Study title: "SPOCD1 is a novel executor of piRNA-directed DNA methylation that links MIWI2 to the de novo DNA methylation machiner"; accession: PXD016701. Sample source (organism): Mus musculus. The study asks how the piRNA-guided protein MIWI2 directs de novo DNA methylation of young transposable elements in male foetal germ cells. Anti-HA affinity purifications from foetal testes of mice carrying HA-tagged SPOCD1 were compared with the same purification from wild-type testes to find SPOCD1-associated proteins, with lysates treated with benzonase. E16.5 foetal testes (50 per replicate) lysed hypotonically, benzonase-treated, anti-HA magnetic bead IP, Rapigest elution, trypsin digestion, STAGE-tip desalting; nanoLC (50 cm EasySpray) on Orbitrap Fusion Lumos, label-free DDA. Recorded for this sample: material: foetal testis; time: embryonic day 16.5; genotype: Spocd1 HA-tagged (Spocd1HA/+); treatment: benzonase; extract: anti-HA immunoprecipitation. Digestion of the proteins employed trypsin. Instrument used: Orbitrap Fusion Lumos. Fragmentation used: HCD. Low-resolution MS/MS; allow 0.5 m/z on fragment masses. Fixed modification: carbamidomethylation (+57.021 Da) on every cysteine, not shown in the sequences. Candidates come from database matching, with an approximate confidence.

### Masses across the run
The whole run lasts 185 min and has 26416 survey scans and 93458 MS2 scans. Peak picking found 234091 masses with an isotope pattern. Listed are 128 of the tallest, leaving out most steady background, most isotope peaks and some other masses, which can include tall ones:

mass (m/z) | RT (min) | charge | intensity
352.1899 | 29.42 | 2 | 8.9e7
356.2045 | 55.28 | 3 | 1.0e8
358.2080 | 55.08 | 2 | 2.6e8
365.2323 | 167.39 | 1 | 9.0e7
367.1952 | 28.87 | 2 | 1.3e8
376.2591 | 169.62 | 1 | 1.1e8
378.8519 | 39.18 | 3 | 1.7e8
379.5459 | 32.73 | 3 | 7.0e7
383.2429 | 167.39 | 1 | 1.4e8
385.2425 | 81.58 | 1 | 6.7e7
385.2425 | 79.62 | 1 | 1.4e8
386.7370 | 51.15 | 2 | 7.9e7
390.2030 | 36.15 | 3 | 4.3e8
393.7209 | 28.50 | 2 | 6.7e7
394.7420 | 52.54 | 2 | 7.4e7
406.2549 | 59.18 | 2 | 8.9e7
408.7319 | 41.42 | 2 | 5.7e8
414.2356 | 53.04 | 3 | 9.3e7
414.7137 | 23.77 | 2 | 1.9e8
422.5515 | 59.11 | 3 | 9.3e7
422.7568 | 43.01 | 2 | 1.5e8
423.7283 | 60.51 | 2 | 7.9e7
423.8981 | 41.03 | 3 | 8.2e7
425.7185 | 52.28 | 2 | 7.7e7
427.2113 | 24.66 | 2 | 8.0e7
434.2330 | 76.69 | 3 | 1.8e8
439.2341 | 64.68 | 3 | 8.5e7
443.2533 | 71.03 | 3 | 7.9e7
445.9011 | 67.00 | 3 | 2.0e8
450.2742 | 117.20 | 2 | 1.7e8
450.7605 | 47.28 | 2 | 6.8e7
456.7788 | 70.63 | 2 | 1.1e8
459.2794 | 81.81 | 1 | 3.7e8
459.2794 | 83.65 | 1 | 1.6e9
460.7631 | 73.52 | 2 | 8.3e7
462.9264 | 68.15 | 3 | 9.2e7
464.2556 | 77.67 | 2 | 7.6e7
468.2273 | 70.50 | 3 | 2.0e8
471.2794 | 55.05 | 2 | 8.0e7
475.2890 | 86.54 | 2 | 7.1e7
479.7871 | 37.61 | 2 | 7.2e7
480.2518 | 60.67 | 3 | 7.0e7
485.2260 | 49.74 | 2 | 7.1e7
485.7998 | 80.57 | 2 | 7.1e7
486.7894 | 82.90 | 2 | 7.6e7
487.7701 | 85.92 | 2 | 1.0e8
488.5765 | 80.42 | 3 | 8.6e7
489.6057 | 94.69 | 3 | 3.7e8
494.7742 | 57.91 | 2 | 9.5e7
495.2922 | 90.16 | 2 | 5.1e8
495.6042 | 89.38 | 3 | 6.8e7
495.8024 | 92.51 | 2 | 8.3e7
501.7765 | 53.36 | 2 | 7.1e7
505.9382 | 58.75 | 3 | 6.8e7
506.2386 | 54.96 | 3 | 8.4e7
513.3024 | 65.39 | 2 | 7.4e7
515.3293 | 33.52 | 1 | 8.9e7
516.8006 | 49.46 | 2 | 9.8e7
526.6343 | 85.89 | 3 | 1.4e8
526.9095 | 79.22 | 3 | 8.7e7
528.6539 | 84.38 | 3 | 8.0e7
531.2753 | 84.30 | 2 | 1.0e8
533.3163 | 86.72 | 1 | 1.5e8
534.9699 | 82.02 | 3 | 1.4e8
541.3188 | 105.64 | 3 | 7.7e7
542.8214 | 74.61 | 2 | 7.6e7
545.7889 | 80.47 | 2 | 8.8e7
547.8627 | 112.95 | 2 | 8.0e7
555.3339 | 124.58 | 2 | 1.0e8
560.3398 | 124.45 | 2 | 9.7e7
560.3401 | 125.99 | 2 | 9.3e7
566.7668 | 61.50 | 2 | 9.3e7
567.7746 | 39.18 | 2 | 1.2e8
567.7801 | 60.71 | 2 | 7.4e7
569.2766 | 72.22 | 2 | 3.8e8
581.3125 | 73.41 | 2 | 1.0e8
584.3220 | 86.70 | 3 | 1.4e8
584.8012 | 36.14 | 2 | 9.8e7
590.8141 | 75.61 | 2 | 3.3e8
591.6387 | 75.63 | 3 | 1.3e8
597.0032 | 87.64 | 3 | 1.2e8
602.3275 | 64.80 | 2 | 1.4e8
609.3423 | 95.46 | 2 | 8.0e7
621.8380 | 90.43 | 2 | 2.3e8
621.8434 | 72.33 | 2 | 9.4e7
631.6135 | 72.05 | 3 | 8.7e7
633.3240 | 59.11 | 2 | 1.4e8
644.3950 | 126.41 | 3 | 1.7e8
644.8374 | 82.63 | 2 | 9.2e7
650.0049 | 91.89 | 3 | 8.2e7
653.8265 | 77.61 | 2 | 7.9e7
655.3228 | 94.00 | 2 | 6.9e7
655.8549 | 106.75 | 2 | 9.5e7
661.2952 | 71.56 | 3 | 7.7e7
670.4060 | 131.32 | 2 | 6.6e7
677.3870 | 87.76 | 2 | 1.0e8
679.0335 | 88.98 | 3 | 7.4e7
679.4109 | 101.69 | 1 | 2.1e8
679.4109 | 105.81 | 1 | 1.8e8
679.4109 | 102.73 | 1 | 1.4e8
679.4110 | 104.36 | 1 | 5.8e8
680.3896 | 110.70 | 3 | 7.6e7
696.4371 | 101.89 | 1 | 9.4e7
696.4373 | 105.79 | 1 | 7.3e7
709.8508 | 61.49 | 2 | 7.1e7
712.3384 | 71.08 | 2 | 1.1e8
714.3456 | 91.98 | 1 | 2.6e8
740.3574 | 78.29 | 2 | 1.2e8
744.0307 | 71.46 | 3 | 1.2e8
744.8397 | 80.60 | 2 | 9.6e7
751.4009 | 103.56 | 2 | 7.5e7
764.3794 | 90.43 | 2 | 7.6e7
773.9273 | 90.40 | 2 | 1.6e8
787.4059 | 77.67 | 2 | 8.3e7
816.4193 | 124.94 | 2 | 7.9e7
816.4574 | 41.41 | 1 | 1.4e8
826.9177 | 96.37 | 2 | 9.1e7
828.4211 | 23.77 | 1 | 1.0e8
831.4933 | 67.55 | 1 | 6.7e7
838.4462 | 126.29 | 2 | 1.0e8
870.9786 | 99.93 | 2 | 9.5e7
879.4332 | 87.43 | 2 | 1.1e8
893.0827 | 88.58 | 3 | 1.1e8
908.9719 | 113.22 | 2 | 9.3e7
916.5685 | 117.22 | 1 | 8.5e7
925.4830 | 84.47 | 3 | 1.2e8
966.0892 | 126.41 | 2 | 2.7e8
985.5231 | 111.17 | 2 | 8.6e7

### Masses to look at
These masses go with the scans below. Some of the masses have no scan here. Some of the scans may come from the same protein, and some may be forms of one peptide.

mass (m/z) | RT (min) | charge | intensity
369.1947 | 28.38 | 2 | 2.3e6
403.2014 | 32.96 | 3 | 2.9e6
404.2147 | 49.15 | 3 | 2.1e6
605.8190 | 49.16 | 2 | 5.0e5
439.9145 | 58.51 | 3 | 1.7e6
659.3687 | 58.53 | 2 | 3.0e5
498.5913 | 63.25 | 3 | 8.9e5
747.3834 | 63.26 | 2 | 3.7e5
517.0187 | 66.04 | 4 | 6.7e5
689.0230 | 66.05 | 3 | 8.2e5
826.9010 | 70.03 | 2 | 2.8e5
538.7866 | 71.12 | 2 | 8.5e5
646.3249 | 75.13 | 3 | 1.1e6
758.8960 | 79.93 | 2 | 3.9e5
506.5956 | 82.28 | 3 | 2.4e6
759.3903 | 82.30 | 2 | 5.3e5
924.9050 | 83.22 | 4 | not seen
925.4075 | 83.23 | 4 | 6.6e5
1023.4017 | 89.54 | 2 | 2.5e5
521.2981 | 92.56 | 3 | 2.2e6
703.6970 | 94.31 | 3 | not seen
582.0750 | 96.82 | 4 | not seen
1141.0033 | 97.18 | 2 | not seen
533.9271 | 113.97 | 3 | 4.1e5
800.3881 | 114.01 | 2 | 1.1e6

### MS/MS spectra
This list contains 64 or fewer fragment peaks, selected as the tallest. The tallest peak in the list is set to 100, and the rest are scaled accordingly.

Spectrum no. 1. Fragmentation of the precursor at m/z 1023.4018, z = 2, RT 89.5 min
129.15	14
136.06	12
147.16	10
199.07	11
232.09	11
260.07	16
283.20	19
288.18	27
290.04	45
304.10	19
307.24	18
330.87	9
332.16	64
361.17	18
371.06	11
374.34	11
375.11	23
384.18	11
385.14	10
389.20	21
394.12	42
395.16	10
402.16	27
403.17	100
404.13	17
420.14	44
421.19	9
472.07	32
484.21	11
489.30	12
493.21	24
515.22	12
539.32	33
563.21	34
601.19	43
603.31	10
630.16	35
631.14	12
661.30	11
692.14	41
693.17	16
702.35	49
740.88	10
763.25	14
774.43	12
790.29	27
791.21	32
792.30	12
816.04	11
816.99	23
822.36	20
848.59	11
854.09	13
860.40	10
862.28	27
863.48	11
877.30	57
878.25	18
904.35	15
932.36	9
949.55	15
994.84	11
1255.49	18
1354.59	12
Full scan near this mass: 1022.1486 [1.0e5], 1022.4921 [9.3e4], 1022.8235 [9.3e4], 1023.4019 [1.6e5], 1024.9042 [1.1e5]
Proposed peptide: (pyro)-QGYACEVCAFSCHVSCK [99%]
From: Serine/threonine-protein kinase MRCK beta (Cdc42bpb, Q7TT50)
Ion assignments: 129.15 = y(1)-H2O | 136.06 = imm(Y) | 147.16 = y(1) | 290.04 = y(2)-NH3 | 304.10 = a(3) | 307.24 = y(2) | 332.16 = b(3) | 375.11 = a(4) | 394.12 = y(3) | 395.16 = y(3) isotope | 403.17 = b(4) | 404.13 = b(4) isotope | 493.21 = y(4) | 539.32 = y(9)-H2O++ | 563.21 = b(5) | 630.16 = y(5) | 631.14 = y(5) isotope | 692.14 = b(6) | 693.17 = b(6) isotope | 763.25 = a(7) | 790.29 = y(6) | 791.21 = b(7) | 792.30 = b(7) isotope | 822.36 = y(13)++ | 877.30 = y(7) | 878.25 = y(7) isotope | 1255.49 = y(10) | 1354.59 = y(11)

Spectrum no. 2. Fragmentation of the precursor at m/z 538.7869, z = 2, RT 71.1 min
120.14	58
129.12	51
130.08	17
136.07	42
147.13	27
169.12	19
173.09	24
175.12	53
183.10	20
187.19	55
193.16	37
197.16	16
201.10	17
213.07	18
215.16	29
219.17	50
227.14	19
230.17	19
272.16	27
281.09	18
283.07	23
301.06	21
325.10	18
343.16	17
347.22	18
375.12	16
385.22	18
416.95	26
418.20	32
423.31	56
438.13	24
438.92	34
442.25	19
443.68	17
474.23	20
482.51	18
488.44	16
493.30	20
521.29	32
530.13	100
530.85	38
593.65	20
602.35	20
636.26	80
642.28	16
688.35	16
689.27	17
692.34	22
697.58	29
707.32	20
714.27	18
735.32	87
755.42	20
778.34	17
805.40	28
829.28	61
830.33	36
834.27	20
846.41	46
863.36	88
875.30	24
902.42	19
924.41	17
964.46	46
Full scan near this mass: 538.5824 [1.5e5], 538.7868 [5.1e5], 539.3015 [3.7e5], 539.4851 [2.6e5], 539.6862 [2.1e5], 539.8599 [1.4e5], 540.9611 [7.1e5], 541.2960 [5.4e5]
Proposed peptide: RDIPCIFR [99%]
From: Serine/threonine-protein kinase MRCK beta (Cdc42bpb, Q7TT50)
Ion assignments: 120.14 = imm(F) | 129.12 = a(1) | 175.12 = y(1) | 272.16 = b(2) | 385.22 = b(3) | 530.13 = prec-H2O++ | 642.28 = b(5) | 692.34 = y(5) | 755.42 = b(6) | 805.40 = y(6) | 902.42 = b(7)

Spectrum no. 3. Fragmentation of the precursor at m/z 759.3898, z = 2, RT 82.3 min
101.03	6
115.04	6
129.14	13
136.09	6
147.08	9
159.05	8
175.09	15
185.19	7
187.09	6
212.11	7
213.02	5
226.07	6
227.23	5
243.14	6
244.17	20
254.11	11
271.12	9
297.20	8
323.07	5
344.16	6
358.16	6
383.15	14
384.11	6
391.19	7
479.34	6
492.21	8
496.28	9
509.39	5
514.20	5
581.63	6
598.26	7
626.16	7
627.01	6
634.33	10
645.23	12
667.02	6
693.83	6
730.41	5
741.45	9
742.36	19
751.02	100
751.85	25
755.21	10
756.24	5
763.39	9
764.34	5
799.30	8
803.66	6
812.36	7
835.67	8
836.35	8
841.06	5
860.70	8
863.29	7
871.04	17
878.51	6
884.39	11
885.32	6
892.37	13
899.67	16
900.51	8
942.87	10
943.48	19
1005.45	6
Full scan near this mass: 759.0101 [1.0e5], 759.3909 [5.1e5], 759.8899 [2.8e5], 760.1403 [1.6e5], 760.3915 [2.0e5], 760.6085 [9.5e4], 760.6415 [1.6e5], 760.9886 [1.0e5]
Proposed peptide: NRELLEEMQSLR [99%]
From: Serine/threonine-protein kinase MRCK beta (Cdc42bpb, Q7TT50)
Ion assignments: 175.09 = y(1) | 243.14 = a(2) | 254.11 = b(2)-NH3 | 271.12 = b(2) | 358.16 = y(3)-NH3 | 383.15 = b(3)-NH3 | 496.28 = b(4)-NH3 | 598.26 = a(5) | 634.33 = y(5) | 763.39 = y(6) | 764.34 = y(6) isotope | 884.39 = b(7) | 885.32 = b(7) isotope | 892.37 = y(7) | 1005.45 = y(8)

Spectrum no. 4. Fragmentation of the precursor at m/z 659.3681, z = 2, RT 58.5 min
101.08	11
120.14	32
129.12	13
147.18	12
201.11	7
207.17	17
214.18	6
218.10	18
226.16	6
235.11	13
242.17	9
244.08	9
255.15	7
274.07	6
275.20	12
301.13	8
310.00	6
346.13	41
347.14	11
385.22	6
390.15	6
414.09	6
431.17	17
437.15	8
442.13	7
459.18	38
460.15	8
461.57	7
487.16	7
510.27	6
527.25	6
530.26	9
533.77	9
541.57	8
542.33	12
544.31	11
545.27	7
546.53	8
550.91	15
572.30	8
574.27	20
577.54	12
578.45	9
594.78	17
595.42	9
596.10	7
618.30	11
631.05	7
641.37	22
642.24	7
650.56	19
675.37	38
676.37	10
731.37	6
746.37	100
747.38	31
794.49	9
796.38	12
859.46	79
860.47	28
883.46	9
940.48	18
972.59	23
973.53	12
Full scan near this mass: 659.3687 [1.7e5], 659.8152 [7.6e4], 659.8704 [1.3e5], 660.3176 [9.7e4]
Proposed peptide: GCQLIATGTLRK [99%]
From: Serine/threonine-protein kinase MRCK beta (Cdc42bpb, Q7TT50)
Ion assignments: 129.12 = y(1)-H2O | 147.18 = y(1) | 218.10 = b(2) | 346.13 = b(3) | 431.17 = a(4) | 442.13 = b(4)-NH3 | 459.18 = b(4) | 460.15 = b(4) isotope | 544.31 = a(5) | 550.91 = y(10)++ | 572.30 = b(5) | 574.27 = y(5) | 631.05 = y(11)++ | 650.56 = prec-H2O++ | 675.37 = y(6) | 676.37 = y(6) isotope | 746.37 = y(7) | 747.38 = y(7) isotope | 859.46 = y(8) | 860.47 = y(8) isotope | 972.59 = y(9) | 973.53 = y(9) isotope

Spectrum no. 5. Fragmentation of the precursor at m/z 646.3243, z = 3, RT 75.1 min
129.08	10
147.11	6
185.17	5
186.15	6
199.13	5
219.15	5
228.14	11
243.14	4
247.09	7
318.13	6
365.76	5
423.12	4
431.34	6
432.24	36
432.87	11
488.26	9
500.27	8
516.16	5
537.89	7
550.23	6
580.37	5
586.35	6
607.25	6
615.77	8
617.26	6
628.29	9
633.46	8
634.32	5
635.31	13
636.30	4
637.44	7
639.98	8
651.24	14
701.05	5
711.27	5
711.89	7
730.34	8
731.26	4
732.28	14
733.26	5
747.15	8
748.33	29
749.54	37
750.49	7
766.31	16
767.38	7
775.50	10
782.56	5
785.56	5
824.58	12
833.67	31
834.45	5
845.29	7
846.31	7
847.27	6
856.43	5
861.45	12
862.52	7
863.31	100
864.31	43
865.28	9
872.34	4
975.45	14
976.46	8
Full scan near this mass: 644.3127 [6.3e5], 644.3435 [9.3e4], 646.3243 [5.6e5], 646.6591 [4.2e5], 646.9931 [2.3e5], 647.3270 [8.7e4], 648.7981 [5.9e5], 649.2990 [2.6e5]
Proposed peptide: NKFSGTILNVPDTSDNSK [99%]
From: Serine/threonine-protein kinase MRCK beta (Cdc42bpb, Q7TT50)
Ion assignments: 129.08 = y(1)-H2O | 147.11 = y(1) | 243.14 = b(2) | 318.13 = b(6)++ | 432.24 = y(8)++ | 488.26 = b(9)++ | 537.89 = b(10)++ | 550.23 = y(5) | 607.25 = a(6) | 617.26 = b(6)-H2O | 635.31 = b(6) | 636.30 = b(6) isotope | 651.24 = y(6) | 730.34 = b(7)-H2O | 731.26 = b(7)-H2O isotope | 748.33 = b(7) | 766.31 = y(7) | 767.38 = y(7) isotope | 845.29 = y(8)-H2O | 846.31 = y(8)-NH3 | 861.45 = b(8) | 862.52 = b(8) isotope | 863.31 = y(8) | 864.31 = y(8) isotope | 975.45 = b(9) | 976.46 = b(9) isotope

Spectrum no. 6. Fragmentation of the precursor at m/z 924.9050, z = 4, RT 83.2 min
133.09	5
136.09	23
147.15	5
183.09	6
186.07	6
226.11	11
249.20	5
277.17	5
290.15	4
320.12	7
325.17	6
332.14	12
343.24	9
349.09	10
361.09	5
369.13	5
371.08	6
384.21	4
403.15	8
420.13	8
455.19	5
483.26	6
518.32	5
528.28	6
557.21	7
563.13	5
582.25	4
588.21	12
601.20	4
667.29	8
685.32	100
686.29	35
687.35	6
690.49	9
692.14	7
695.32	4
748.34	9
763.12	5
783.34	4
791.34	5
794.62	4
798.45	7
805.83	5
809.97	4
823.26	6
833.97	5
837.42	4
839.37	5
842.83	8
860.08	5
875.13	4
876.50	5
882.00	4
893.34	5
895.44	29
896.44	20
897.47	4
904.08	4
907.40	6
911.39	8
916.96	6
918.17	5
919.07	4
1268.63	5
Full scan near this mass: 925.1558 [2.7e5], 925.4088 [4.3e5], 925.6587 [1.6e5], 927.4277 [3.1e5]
Proposed peptide: QGYACEVCAFSCHVSCKDSAPQVCPIPPEQSK [90%]
From: Serine/threonine-protein kinase MRCK beta (Cdc42bpb, Q7TT50)
Ion assignments: 136.09 = imm(Y) | 147.15 = y(1) | 186.07 = b(2) | 332.14 = b(3)-NH3 | 343.24 = y(6)++ | 349.09 = b(3) | 403.15 = b(4)-NH3 | 420.13 = b(4) | 528.28 = y(9)++ | 563.13 = b(5)-NH3 | 588.21 = y(5) | 667.29 = y(6)-H2O | 685.32 = y(6) | 686.29 = y(6) isotope | 690.49 = y(12)++ | 791.34 = b(7)-NH3 | 798.45 = y(7) | 895.44 = y(8) | 896.44 = y(8) isotope

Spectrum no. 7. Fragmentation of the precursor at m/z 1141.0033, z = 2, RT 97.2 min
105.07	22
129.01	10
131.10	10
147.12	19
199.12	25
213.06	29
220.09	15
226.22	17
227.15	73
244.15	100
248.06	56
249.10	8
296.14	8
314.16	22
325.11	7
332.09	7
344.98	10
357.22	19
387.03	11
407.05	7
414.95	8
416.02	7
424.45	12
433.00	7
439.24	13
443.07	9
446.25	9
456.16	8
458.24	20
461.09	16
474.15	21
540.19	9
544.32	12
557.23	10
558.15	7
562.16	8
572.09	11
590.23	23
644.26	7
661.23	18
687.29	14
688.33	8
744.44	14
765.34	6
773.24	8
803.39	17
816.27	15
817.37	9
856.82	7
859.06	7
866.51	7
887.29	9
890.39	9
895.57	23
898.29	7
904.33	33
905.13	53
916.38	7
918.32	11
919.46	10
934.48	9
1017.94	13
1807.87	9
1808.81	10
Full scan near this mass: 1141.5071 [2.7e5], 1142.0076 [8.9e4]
Proposed peptide: SCPEPDTFEATQDDMVTLPK [99%]
From: SH2 domain-containing protein 3C (Sh2d3c, Q9QZS8)
Ion assignments: 129.01 = y(1)-H2O | 147.12 = y(1) | 220.09 = a(2) | 226.22 = y(2)-H2O | 227.15 = y(2)-NH3 | 244.15 = y(2) | 248.06 = b(2) | 344.98 = b(3) | 357.22 = y(3) | 446.25 = a(4) | 456.16 = b(4)-H2O | 458.24 = y(4) | 474.15 = b(4) | 557.23 = y(5) | 803.39 = y(7) | 895.57 = y(16)-H2O++ | 904.33 = y(16)++ | 916.38 = b(8)-H2O | 918.32 = y(8) | 934.48 = b(8) | 1017.94 = y(18)++ | 1807.87 = y(16) | 1808.81 = y(16) isotope

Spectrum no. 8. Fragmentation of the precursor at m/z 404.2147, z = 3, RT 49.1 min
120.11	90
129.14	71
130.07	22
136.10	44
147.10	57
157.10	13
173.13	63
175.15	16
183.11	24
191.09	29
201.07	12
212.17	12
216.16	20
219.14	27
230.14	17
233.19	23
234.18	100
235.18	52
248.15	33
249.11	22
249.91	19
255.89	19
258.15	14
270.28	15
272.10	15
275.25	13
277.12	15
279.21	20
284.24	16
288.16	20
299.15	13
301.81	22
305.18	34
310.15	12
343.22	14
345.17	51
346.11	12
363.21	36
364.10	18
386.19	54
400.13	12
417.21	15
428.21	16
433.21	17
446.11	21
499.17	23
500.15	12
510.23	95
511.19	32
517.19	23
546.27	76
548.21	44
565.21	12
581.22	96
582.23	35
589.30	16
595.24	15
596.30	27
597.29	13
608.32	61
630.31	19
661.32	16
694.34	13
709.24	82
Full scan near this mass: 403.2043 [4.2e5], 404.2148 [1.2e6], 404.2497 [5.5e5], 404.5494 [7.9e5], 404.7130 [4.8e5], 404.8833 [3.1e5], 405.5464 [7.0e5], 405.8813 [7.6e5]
Proposed peptide: VKDSSLAFESK [99%]
From: Serine/threonine-protein kinase MRCK beta (Cdc42bpb, Q7TT50)
Ion assignments: 120.11 = imm(F) | 147.10 = y(1) | 234.18 = y(2) | 343.22 = b(3) | 363.21 = y(3) | 510.23 = y(4) | 511.19 = y(4) isotope | 517.19 = b(5) | 581.22 = y(5) | 582.23 = y(5) isotope | 630.31 = b(6) | 694.34 = y(6)

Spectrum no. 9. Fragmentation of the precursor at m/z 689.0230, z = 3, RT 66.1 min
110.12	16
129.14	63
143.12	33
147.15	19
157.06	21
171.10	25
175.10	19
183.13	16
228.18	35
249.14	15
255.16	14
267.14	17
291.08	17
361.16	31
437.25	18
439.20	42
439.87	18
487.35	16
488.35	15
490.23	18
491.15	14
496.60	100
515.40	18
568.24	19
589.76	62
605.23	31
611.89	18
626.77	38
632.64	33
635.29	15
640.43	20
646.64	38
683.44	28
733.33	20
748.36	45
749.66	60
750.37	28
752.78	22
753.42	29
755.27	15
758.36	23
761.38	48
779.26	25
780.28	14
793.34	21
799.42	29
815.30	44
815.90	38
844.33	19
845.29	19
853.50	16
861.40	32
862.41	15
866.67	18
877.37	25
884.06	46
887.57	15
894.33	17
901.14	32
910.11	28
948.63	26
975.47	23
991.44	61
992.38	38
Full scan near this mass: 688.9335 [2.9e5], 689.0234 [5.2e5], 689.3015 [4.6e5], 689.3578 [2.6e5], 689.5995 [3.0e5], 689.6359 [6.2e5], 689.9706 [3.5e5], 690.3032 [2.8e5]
Relative to scan 5, this peptide measures about 128.10 Da heavier. Shared peaks include scan 5's b(6), b(7), b(8), b(9) and y(1). Shifted by that mass, divided by the ion's charge: scan 5's y(6) to 779.26 (y(7) here), y(7) to 894.33 (y(8) here), y(8) to 991.44 (y(9) here), y(8)++ to 496.60 (y(9)++ here).
Proposed peptide: NKFSGTILNVPDTSDNSKK [90%]
From: Serine/threonine-protein kinase MRCK beta (Cdc42bpb, Q7TT50)
Ion assignments: 129.14 = y(1)-H2O | 147.15 = y(1) | 496.60 = y(9)++ | 635.29 = b(6) | 748.36 = b(7) | 779.26 = y(7) | 780.28 = y(7) isotope | 861.40 = b(8) | 862.41 = b(8) isotope | 877.37 = y(8)-NH3 | 894.33 = y(8) | 975.47 = b(9) | 991.44 = y(9) | 992.38 = y(9) isotope

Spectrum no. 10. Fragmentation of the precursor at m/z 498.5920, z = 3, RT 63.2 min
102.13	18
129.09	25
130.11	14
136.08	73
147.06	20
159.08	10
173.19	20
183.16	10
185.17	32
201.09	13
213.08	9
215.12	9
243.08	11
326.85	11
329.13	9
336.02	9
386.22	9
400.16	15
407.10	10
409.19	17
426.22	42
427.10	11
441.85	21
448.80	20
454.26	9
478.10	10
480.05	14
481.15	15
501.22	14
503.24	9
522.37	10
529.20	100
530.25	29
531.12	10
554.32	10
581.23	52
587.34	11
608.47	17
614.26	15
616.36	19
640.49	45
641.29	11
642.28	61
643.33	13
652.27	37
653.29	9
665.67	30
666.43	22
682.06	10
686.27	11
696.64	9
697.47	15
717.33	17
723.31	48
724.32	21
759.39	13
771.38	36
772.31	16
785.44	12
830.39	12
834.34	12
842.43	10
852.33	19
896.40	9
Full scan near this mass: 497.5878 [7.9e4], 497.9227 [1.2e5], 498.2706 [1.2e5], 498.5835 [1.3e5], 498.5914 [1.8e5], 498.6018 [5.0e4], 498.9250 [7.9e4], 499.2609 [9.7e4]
Proposed peptide: RTAAELEAAGDYVK [99%]
From: SH2 domain-containing protein 3C (Sh2d3c, Q9QZS8)
Ion assignments: 129.09 = a(1) or y(1)-H2O | 136.08 = imm(Y) | 147.06 = y(1) | 329.13 = b(3) | 386.22 = b(7)++ | 400.16 = b(4) | 409.19 = y(3) | 501.22 = a(5) | 529.20 = b(5) | 530.25 = b(5) isotope | 581.23 = y(5) | 642.28 = b(6) | 643.33 = b(6) isotope | 652.27 = y(6) | 653.29 = y(6) isotope | 723.31 = y(7) | 724.32 = y(7) isotope | 771.38 = b(7) | 772.31 = b(7) isotope | 842.43 = b(8) | 852.33 = y(8)

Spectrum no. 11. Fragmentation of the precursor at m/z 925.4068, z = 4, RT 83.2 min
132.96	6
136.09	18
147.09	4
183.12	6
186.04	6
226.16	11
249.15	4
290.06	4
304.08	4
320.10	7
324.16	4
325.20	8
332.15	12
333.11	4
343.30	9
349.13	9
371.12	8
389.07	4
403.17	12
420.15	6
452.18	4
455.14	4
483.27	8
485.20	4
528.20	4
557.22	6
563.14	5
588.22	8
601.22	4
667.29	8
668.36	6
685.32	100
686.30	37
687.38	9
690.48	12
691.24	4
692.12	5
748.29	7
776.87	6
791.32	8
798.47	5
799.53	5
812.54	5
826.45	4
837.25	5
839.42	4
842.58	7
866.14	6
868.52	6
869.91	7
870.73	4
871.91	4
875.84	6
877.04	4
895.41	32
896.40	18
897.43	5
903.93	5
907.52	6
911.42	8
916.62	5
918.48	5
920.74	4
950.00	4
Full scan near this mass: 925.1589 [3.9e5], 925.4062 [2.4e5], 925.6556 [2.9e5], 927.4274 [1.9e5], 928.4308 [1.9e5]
Proposed peptide: QGYACEVCAFSCHVSCKDSAPQVCPIPPEQSK via the M+2 peak [90%]
From: Serine/threonine-protein kinase MRCK beta (Cdc42bpb, Q7TT50)
Ion assignments: 136.09 = imm(Y) | 147.09 = y(1) | 186.04 = b(2) | 332.15 = b(3)-NH3 | 343.30 = y(6)++ | 349.13 = b(3) | 403.17 = b(4)-NH3 | 420.15 = b(4) | 588.22 = y(5) | 667.29 = y(6)-H2O | 685.32 = y(6) | 686.30 = y(6) isotope | 690.48 = y(12)++ | 798.47 = y(7) | 895.41 = y(8) | 896.40 = y(8) isotope

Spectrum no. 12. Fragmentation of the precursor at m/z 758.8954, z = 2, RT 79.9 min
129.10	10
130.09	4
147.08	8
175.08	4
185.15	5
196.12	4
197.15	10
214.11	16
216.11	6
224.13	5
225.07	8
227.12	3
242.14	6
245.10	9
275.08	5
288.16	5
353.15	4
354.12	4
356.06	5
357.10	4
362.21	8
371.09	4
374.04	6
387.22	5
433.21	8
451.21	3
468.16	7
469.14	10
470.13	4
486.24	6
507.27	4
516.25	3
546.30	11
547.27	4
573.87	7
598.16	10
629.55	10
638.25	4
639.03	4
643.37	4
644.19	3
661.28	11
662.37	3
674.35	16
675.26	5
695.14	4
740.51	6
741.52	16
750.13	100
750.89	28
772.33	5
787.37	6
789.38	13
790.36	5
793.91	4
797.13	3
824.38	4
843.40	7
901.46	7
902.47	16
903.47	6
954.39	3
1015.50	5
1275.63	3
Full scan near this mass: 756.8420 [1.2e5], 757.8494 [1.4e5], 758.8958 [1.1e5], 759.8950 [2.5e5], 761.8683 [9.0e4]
Proposed peptide: QLEDELQDLASKK [99%]
From: Serine/threonine-protein kinase MRCK beta (Cdc42bpb, Q7TT50)
Ion assignments: 129.10 = y(1)-H2O | 147.08 = y(1) | 214.11 = a(2) | 224.13 = b(2)-H2O | 225.07 = b(2)-NH3 | 242.14 = b(2) | 275.08 = y(2) | 353.15 = b(3)-H2O | 354.12 = b(3)-NH3 | 362.21 = y(3) | 371.09 = b(3) | 433.21 = y(4) | 468.16 = b(4)-H2O | 469.14 = b(4)-NH3 | 470.13 = b(4)-NH3 isotope | 486.24 = b(4) | 516.25 = y(9)++ | 546.30 = y(5) | 547.27 = y(5) isotope | 573.87 = y(10)++ | 598.16 = b(5)-NH3 | 629.55 = y(11)-H2O++ | 638.25 = y(11)++ | 643.37 = y(6)-H2O | 661.28 = y(6) | 662.37 = y(6) isotope | 750.13 = prec-H2O++ | 772.33 = y(7)-NH3 | 789.38 = y(7) | 790.36 = y(7) isotope | 902.47 = y(8) | 903.47 = y(8) isotope | 954.39 = b(8)-NH3 | 1275.63 = y(11)

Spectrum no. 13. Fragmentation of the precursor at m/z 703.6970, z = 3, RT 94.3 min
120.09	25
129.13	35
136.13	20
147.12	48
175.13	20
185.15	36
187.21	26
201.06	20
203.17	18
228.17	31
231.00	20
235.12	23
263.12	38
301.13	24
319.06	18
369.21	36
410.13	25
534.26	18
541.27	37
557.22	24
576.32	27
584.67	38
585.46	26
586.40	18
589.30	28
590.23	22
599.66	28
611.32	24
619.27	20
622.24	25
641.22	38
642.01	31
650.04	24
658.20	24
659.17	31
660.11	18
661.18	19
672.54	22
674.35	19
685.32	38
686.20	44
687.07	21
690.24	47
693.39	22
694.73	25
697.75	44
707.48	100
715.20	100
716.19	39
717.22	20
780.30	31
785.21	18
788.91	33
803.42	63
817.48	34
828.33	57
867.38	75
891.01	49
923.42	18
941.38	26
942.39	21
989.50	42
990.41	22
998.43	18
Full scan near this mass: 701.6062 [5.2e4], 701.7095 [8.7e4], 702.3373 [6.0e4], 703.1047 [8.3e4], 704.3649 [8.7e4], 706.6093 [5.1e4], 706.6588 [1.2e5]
Proposed peptide: IRPLNSDGSLN(deam)LLGCEPPR [60%]; or IR(cit)PLNSDGSLNLLGCEPPR [20%]; or IRPLN(deam)SDGSLNLLGCEPPR [10%]
From: Serine/threonine-protein kinase MRCK beta (Cdc42bpb, Q7TT50)
Ion assignments (best match): 175.13 = y(1) | 185.15 = y(3)++ | 369.21 = y(3) | 584.67 = b(11)++ | 641.22 = b(12)++ | 658.20 = y(5) | 715.20 = y(6) | 716.19 = y(6) isotope | 828.33 = y(7) | 923.42 = y(8)-H2O or b(9)-NH3 | 941.38 = y(8) | 998.43 = y(18)++

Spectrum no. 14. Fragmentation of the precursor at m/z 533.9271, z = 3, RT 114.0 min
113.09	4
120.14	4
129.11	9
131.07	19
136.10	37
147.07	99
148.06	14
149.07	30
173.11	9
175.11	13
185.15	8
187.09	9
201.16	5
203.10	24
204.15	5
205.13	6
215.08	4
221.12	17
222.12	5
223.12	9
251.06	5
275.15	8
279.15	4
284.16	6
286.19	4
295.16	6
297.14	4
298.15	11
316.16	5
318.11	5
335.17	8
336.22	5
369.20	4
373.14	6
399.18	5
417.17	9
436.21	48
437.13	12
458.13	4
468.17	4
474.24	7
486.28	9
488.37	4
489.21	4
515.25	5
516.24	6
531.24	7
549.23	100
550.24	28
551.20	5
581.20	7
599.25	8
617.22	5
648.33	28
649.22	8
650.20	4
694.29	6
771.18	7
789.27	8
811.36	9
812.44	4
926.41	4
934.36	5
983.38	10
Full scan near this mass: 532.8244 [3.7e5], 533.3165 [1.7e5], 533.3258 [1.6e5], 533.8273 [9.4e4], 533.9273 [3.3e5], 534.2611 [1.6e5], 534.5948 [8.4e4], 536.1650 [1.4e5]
Proposed peptide: DSLTSLGDYVLTCR [99%]
From: SH2 domain-containing protein 3C (Sh2d3c, Q9QZS8)
Ion assignments: 136.10 = imm(Y) | 175.11 = y(1) | 203.10 = b(2) | 275.15 = y(4)++ | 298.15 = b(3)-H2O | 316.16 = b(3) | 318.11 = y(2)-NH3 | 335.17 = y(2) | 399.18 = b(4)-H2O | 417.17 = b(4) | 436.21 = y(3) | 437.13 = y(3) isotope | 486.28 = b(5)-H2O | 531.24 = y(4)-H2O | 549.23 = y(4) | 550.24 = y(4) isotope | 599.25 = b(6)-H2O | 617.22 = b(6) | 648.33 = y(5) | 649.22 = y(5) isotope | 789.27 = b(8) | 811.36 = y(6) | 812.44 = y(6) isotope | 926.41 = y(7) | 934.36 = b(9)-H2O | 983.38 = y(8)

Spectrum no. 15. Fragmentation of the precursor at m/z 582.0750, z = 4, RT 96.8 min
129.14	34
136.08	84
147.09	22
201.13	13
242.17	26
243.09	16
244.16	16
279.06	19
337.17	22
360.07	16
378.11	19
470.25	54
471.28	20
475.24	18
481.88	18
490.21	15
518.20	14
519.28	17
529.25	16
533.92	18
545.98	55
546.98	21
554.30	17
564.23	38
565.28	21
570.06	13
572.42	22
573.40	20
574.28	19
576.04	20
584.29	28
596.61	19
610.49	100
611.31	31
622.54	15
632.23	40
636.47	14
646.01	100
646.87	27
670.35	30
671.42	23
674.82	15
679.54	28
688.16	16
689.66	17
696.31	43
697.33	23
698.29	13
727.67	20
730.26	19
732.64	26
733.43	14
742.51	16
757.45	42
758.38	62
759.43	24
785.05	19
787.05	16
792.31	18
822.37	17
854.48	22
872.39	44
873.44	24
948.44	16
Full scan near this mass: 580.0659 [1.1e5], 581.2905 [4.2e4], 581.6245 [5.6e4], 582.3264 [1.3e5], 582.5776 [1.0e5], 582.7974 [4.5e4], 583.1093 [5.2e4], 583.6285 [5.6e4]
Proposed peptide: LKSQVVHVAQEAYDSSLPLIK [99%]
From: Serine/threonine-protein kinase MRCK beta (Cdc42bpb, Q7TT50)
Ion assignments: 129.14 = y(1)-H2O | 136.08 = imm(Y) | 147.09 = y(1) | 242.17 = b(2) | 470.25 = y(4) | 471.28 = y(4) isotope | 481.88 = b(9)++ | 545.98 = b(10)++ | 554.30 = y(10)++ | 610.49 = b(11)++ | 646.01 = b(12)++ | 670.35 = y(6) | 757.45 = y(7) | 785.05 = b(14)++ | 854.48 = y(8)-H2O | 872.39 = y(8)

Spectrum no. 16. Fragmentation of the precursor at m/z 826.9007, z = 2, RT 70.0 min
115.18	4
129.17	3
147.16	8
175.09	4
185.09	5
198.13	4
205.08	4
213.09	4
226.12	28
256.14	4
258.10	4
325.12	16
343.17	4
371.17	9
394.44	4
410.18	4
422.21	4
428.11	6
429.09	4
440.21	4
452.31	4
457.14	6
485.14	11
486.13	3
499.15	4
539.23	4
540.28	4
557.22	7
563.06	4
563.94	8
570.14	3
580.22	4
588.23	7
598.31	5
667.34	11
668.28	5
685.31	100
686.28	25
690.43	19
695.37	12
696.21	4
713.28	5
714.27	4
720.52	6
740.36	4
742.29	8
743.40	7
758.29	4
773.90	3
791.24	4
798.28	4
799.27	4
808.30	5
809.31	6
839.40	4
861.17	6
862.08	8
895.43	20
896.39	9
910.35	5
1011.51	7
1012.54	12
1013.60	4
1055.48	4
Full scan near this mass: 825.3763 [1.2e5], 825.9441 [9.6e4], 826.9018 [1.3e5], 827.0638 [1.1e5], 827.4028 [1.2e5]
Relative to scan 6, this peptide measures about 2043.80 Da lighter. Recurring here: that scan's y(1), y(5), y(6), y(8) and y(12)++.
Proposed peptide: DSAPQVCPIPPEQSK [99%]
From: Serine/threonine-protein kinase MRCK beta (Cdc42bpb, Q7TT50)
Ion assignments: 147.16 = y(1) | 175.09 = a(2) | 185.09 = b(2)-H2O | 256.14 = b(3)-H2O | 343.17 = a(4) | 371.17 = b(4) | 499.15 = b(5) | 580.22 = b(6)-H2O | 588.23 = y(5) | 598.31 = b(6) | 667.34 = y(6)-H2O | 685.31 = y(6) | 686.28 = y(6) isotope | 690.43 = y(12)++ | 740.36 = b(7)-H2O | 758.29 = b(7) | 895.43 = y(8) | 896.39 = y(8) isotope | 1055.48 = y(9)

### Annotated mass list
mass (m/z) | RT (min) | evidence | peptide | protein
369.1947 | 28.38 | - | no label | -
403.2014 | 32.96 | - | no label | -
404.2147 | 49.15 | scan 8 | VKDSSLAFESK | Cdc42bpb
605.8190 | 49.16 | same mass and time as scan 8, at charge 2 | VKDSSLAFESK | Cdc42bpb
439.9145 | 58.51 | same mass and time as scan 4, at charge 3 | GCQLIATGTLRK | Cdc42bpb
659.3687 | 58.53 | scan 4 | GCQLIATGTLRK | Cdc42bpb
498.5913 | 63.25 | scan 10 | RTAAELEAAGDYVK | Sh2d3c
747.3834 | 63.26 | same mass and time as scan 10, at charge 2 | RTAAELEAAGDYVK | Sh2d3c
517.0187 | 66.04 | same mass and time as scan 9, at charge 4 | NKFSGTILNVPDTSDNSKK | Cdc42bpb
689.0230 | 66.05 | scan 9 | NKFSGTILNVPDTSDNSKK | Cdc42bpb
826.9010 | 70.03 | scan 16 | DSAPQVCPIPPEQSK | Cdc42bpb
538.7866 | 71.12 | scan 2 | RDIPCIFR | Cdc42bpb
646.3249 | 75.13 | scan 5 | NKFSGTILNVPDTSDNSK | Cdc42bpb
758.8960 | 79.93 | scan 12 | QLEDELQDLASKK | Cdc42bpb
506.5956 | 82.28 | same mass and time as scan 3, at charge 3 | NRELLEEMQSLR | Cdc42bpb
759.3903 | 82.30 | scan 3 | NRELLEEMQSLR | Cdc42bpb
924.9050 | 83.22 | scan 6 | QGYACEVCAFSCHVSCKDSAPQVCPIPPEQSK | Cdc42bpb
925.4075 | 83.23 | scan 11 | QGYACEVCAFSCHVSCKDSAPQVCPIPPEQSK via the M+2 peak | Cdc42bpb
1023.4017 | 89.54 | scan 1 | (pyro)-QGYACEVCAFSCHVSCK | Cdc42bpb
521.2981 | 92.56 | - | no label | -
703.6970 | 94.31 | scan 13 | IRPLNSDGSLN(deam)LLGCEPPR (site uncertain) | Cdc42bpb
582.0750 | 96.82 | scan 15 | LKSQVVHVAQEAYDSSLPLIK | Cdc42bpb
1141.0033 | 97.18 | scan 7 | SCPEPDTFEATQDDMVTLPK | Sh2d3c
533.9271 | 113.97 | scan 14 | DSLTSLGDYVLTCR | Sh2d3c
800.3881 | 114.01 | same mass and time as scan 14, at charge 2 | DSLTSLGDYVLTCR | Sh2d3c

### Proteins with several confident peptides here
- Scans 1, 2, 3, 4, 5, 6, 8, 9, 11, 12, 13, 15 and 16: 12 peptides of Serine/threonine-protein kinase MRCK beta (Cdc42bpb, Q7TT50). These scans cover residues 796-808, 900-910, 918-929, 1053-1084, 1171-1178, 1222-1242, 1329-1340, 1505-1523 and 1529-1547 of its 1713 residues.
- Scans 7, 10 and 14: 3 peptides of SH2 domain-containing protein 3C (Sh2d3c, Q9QZS8). These scans cover residues 43-62, 167-180 and 239-252 of its 854 residues.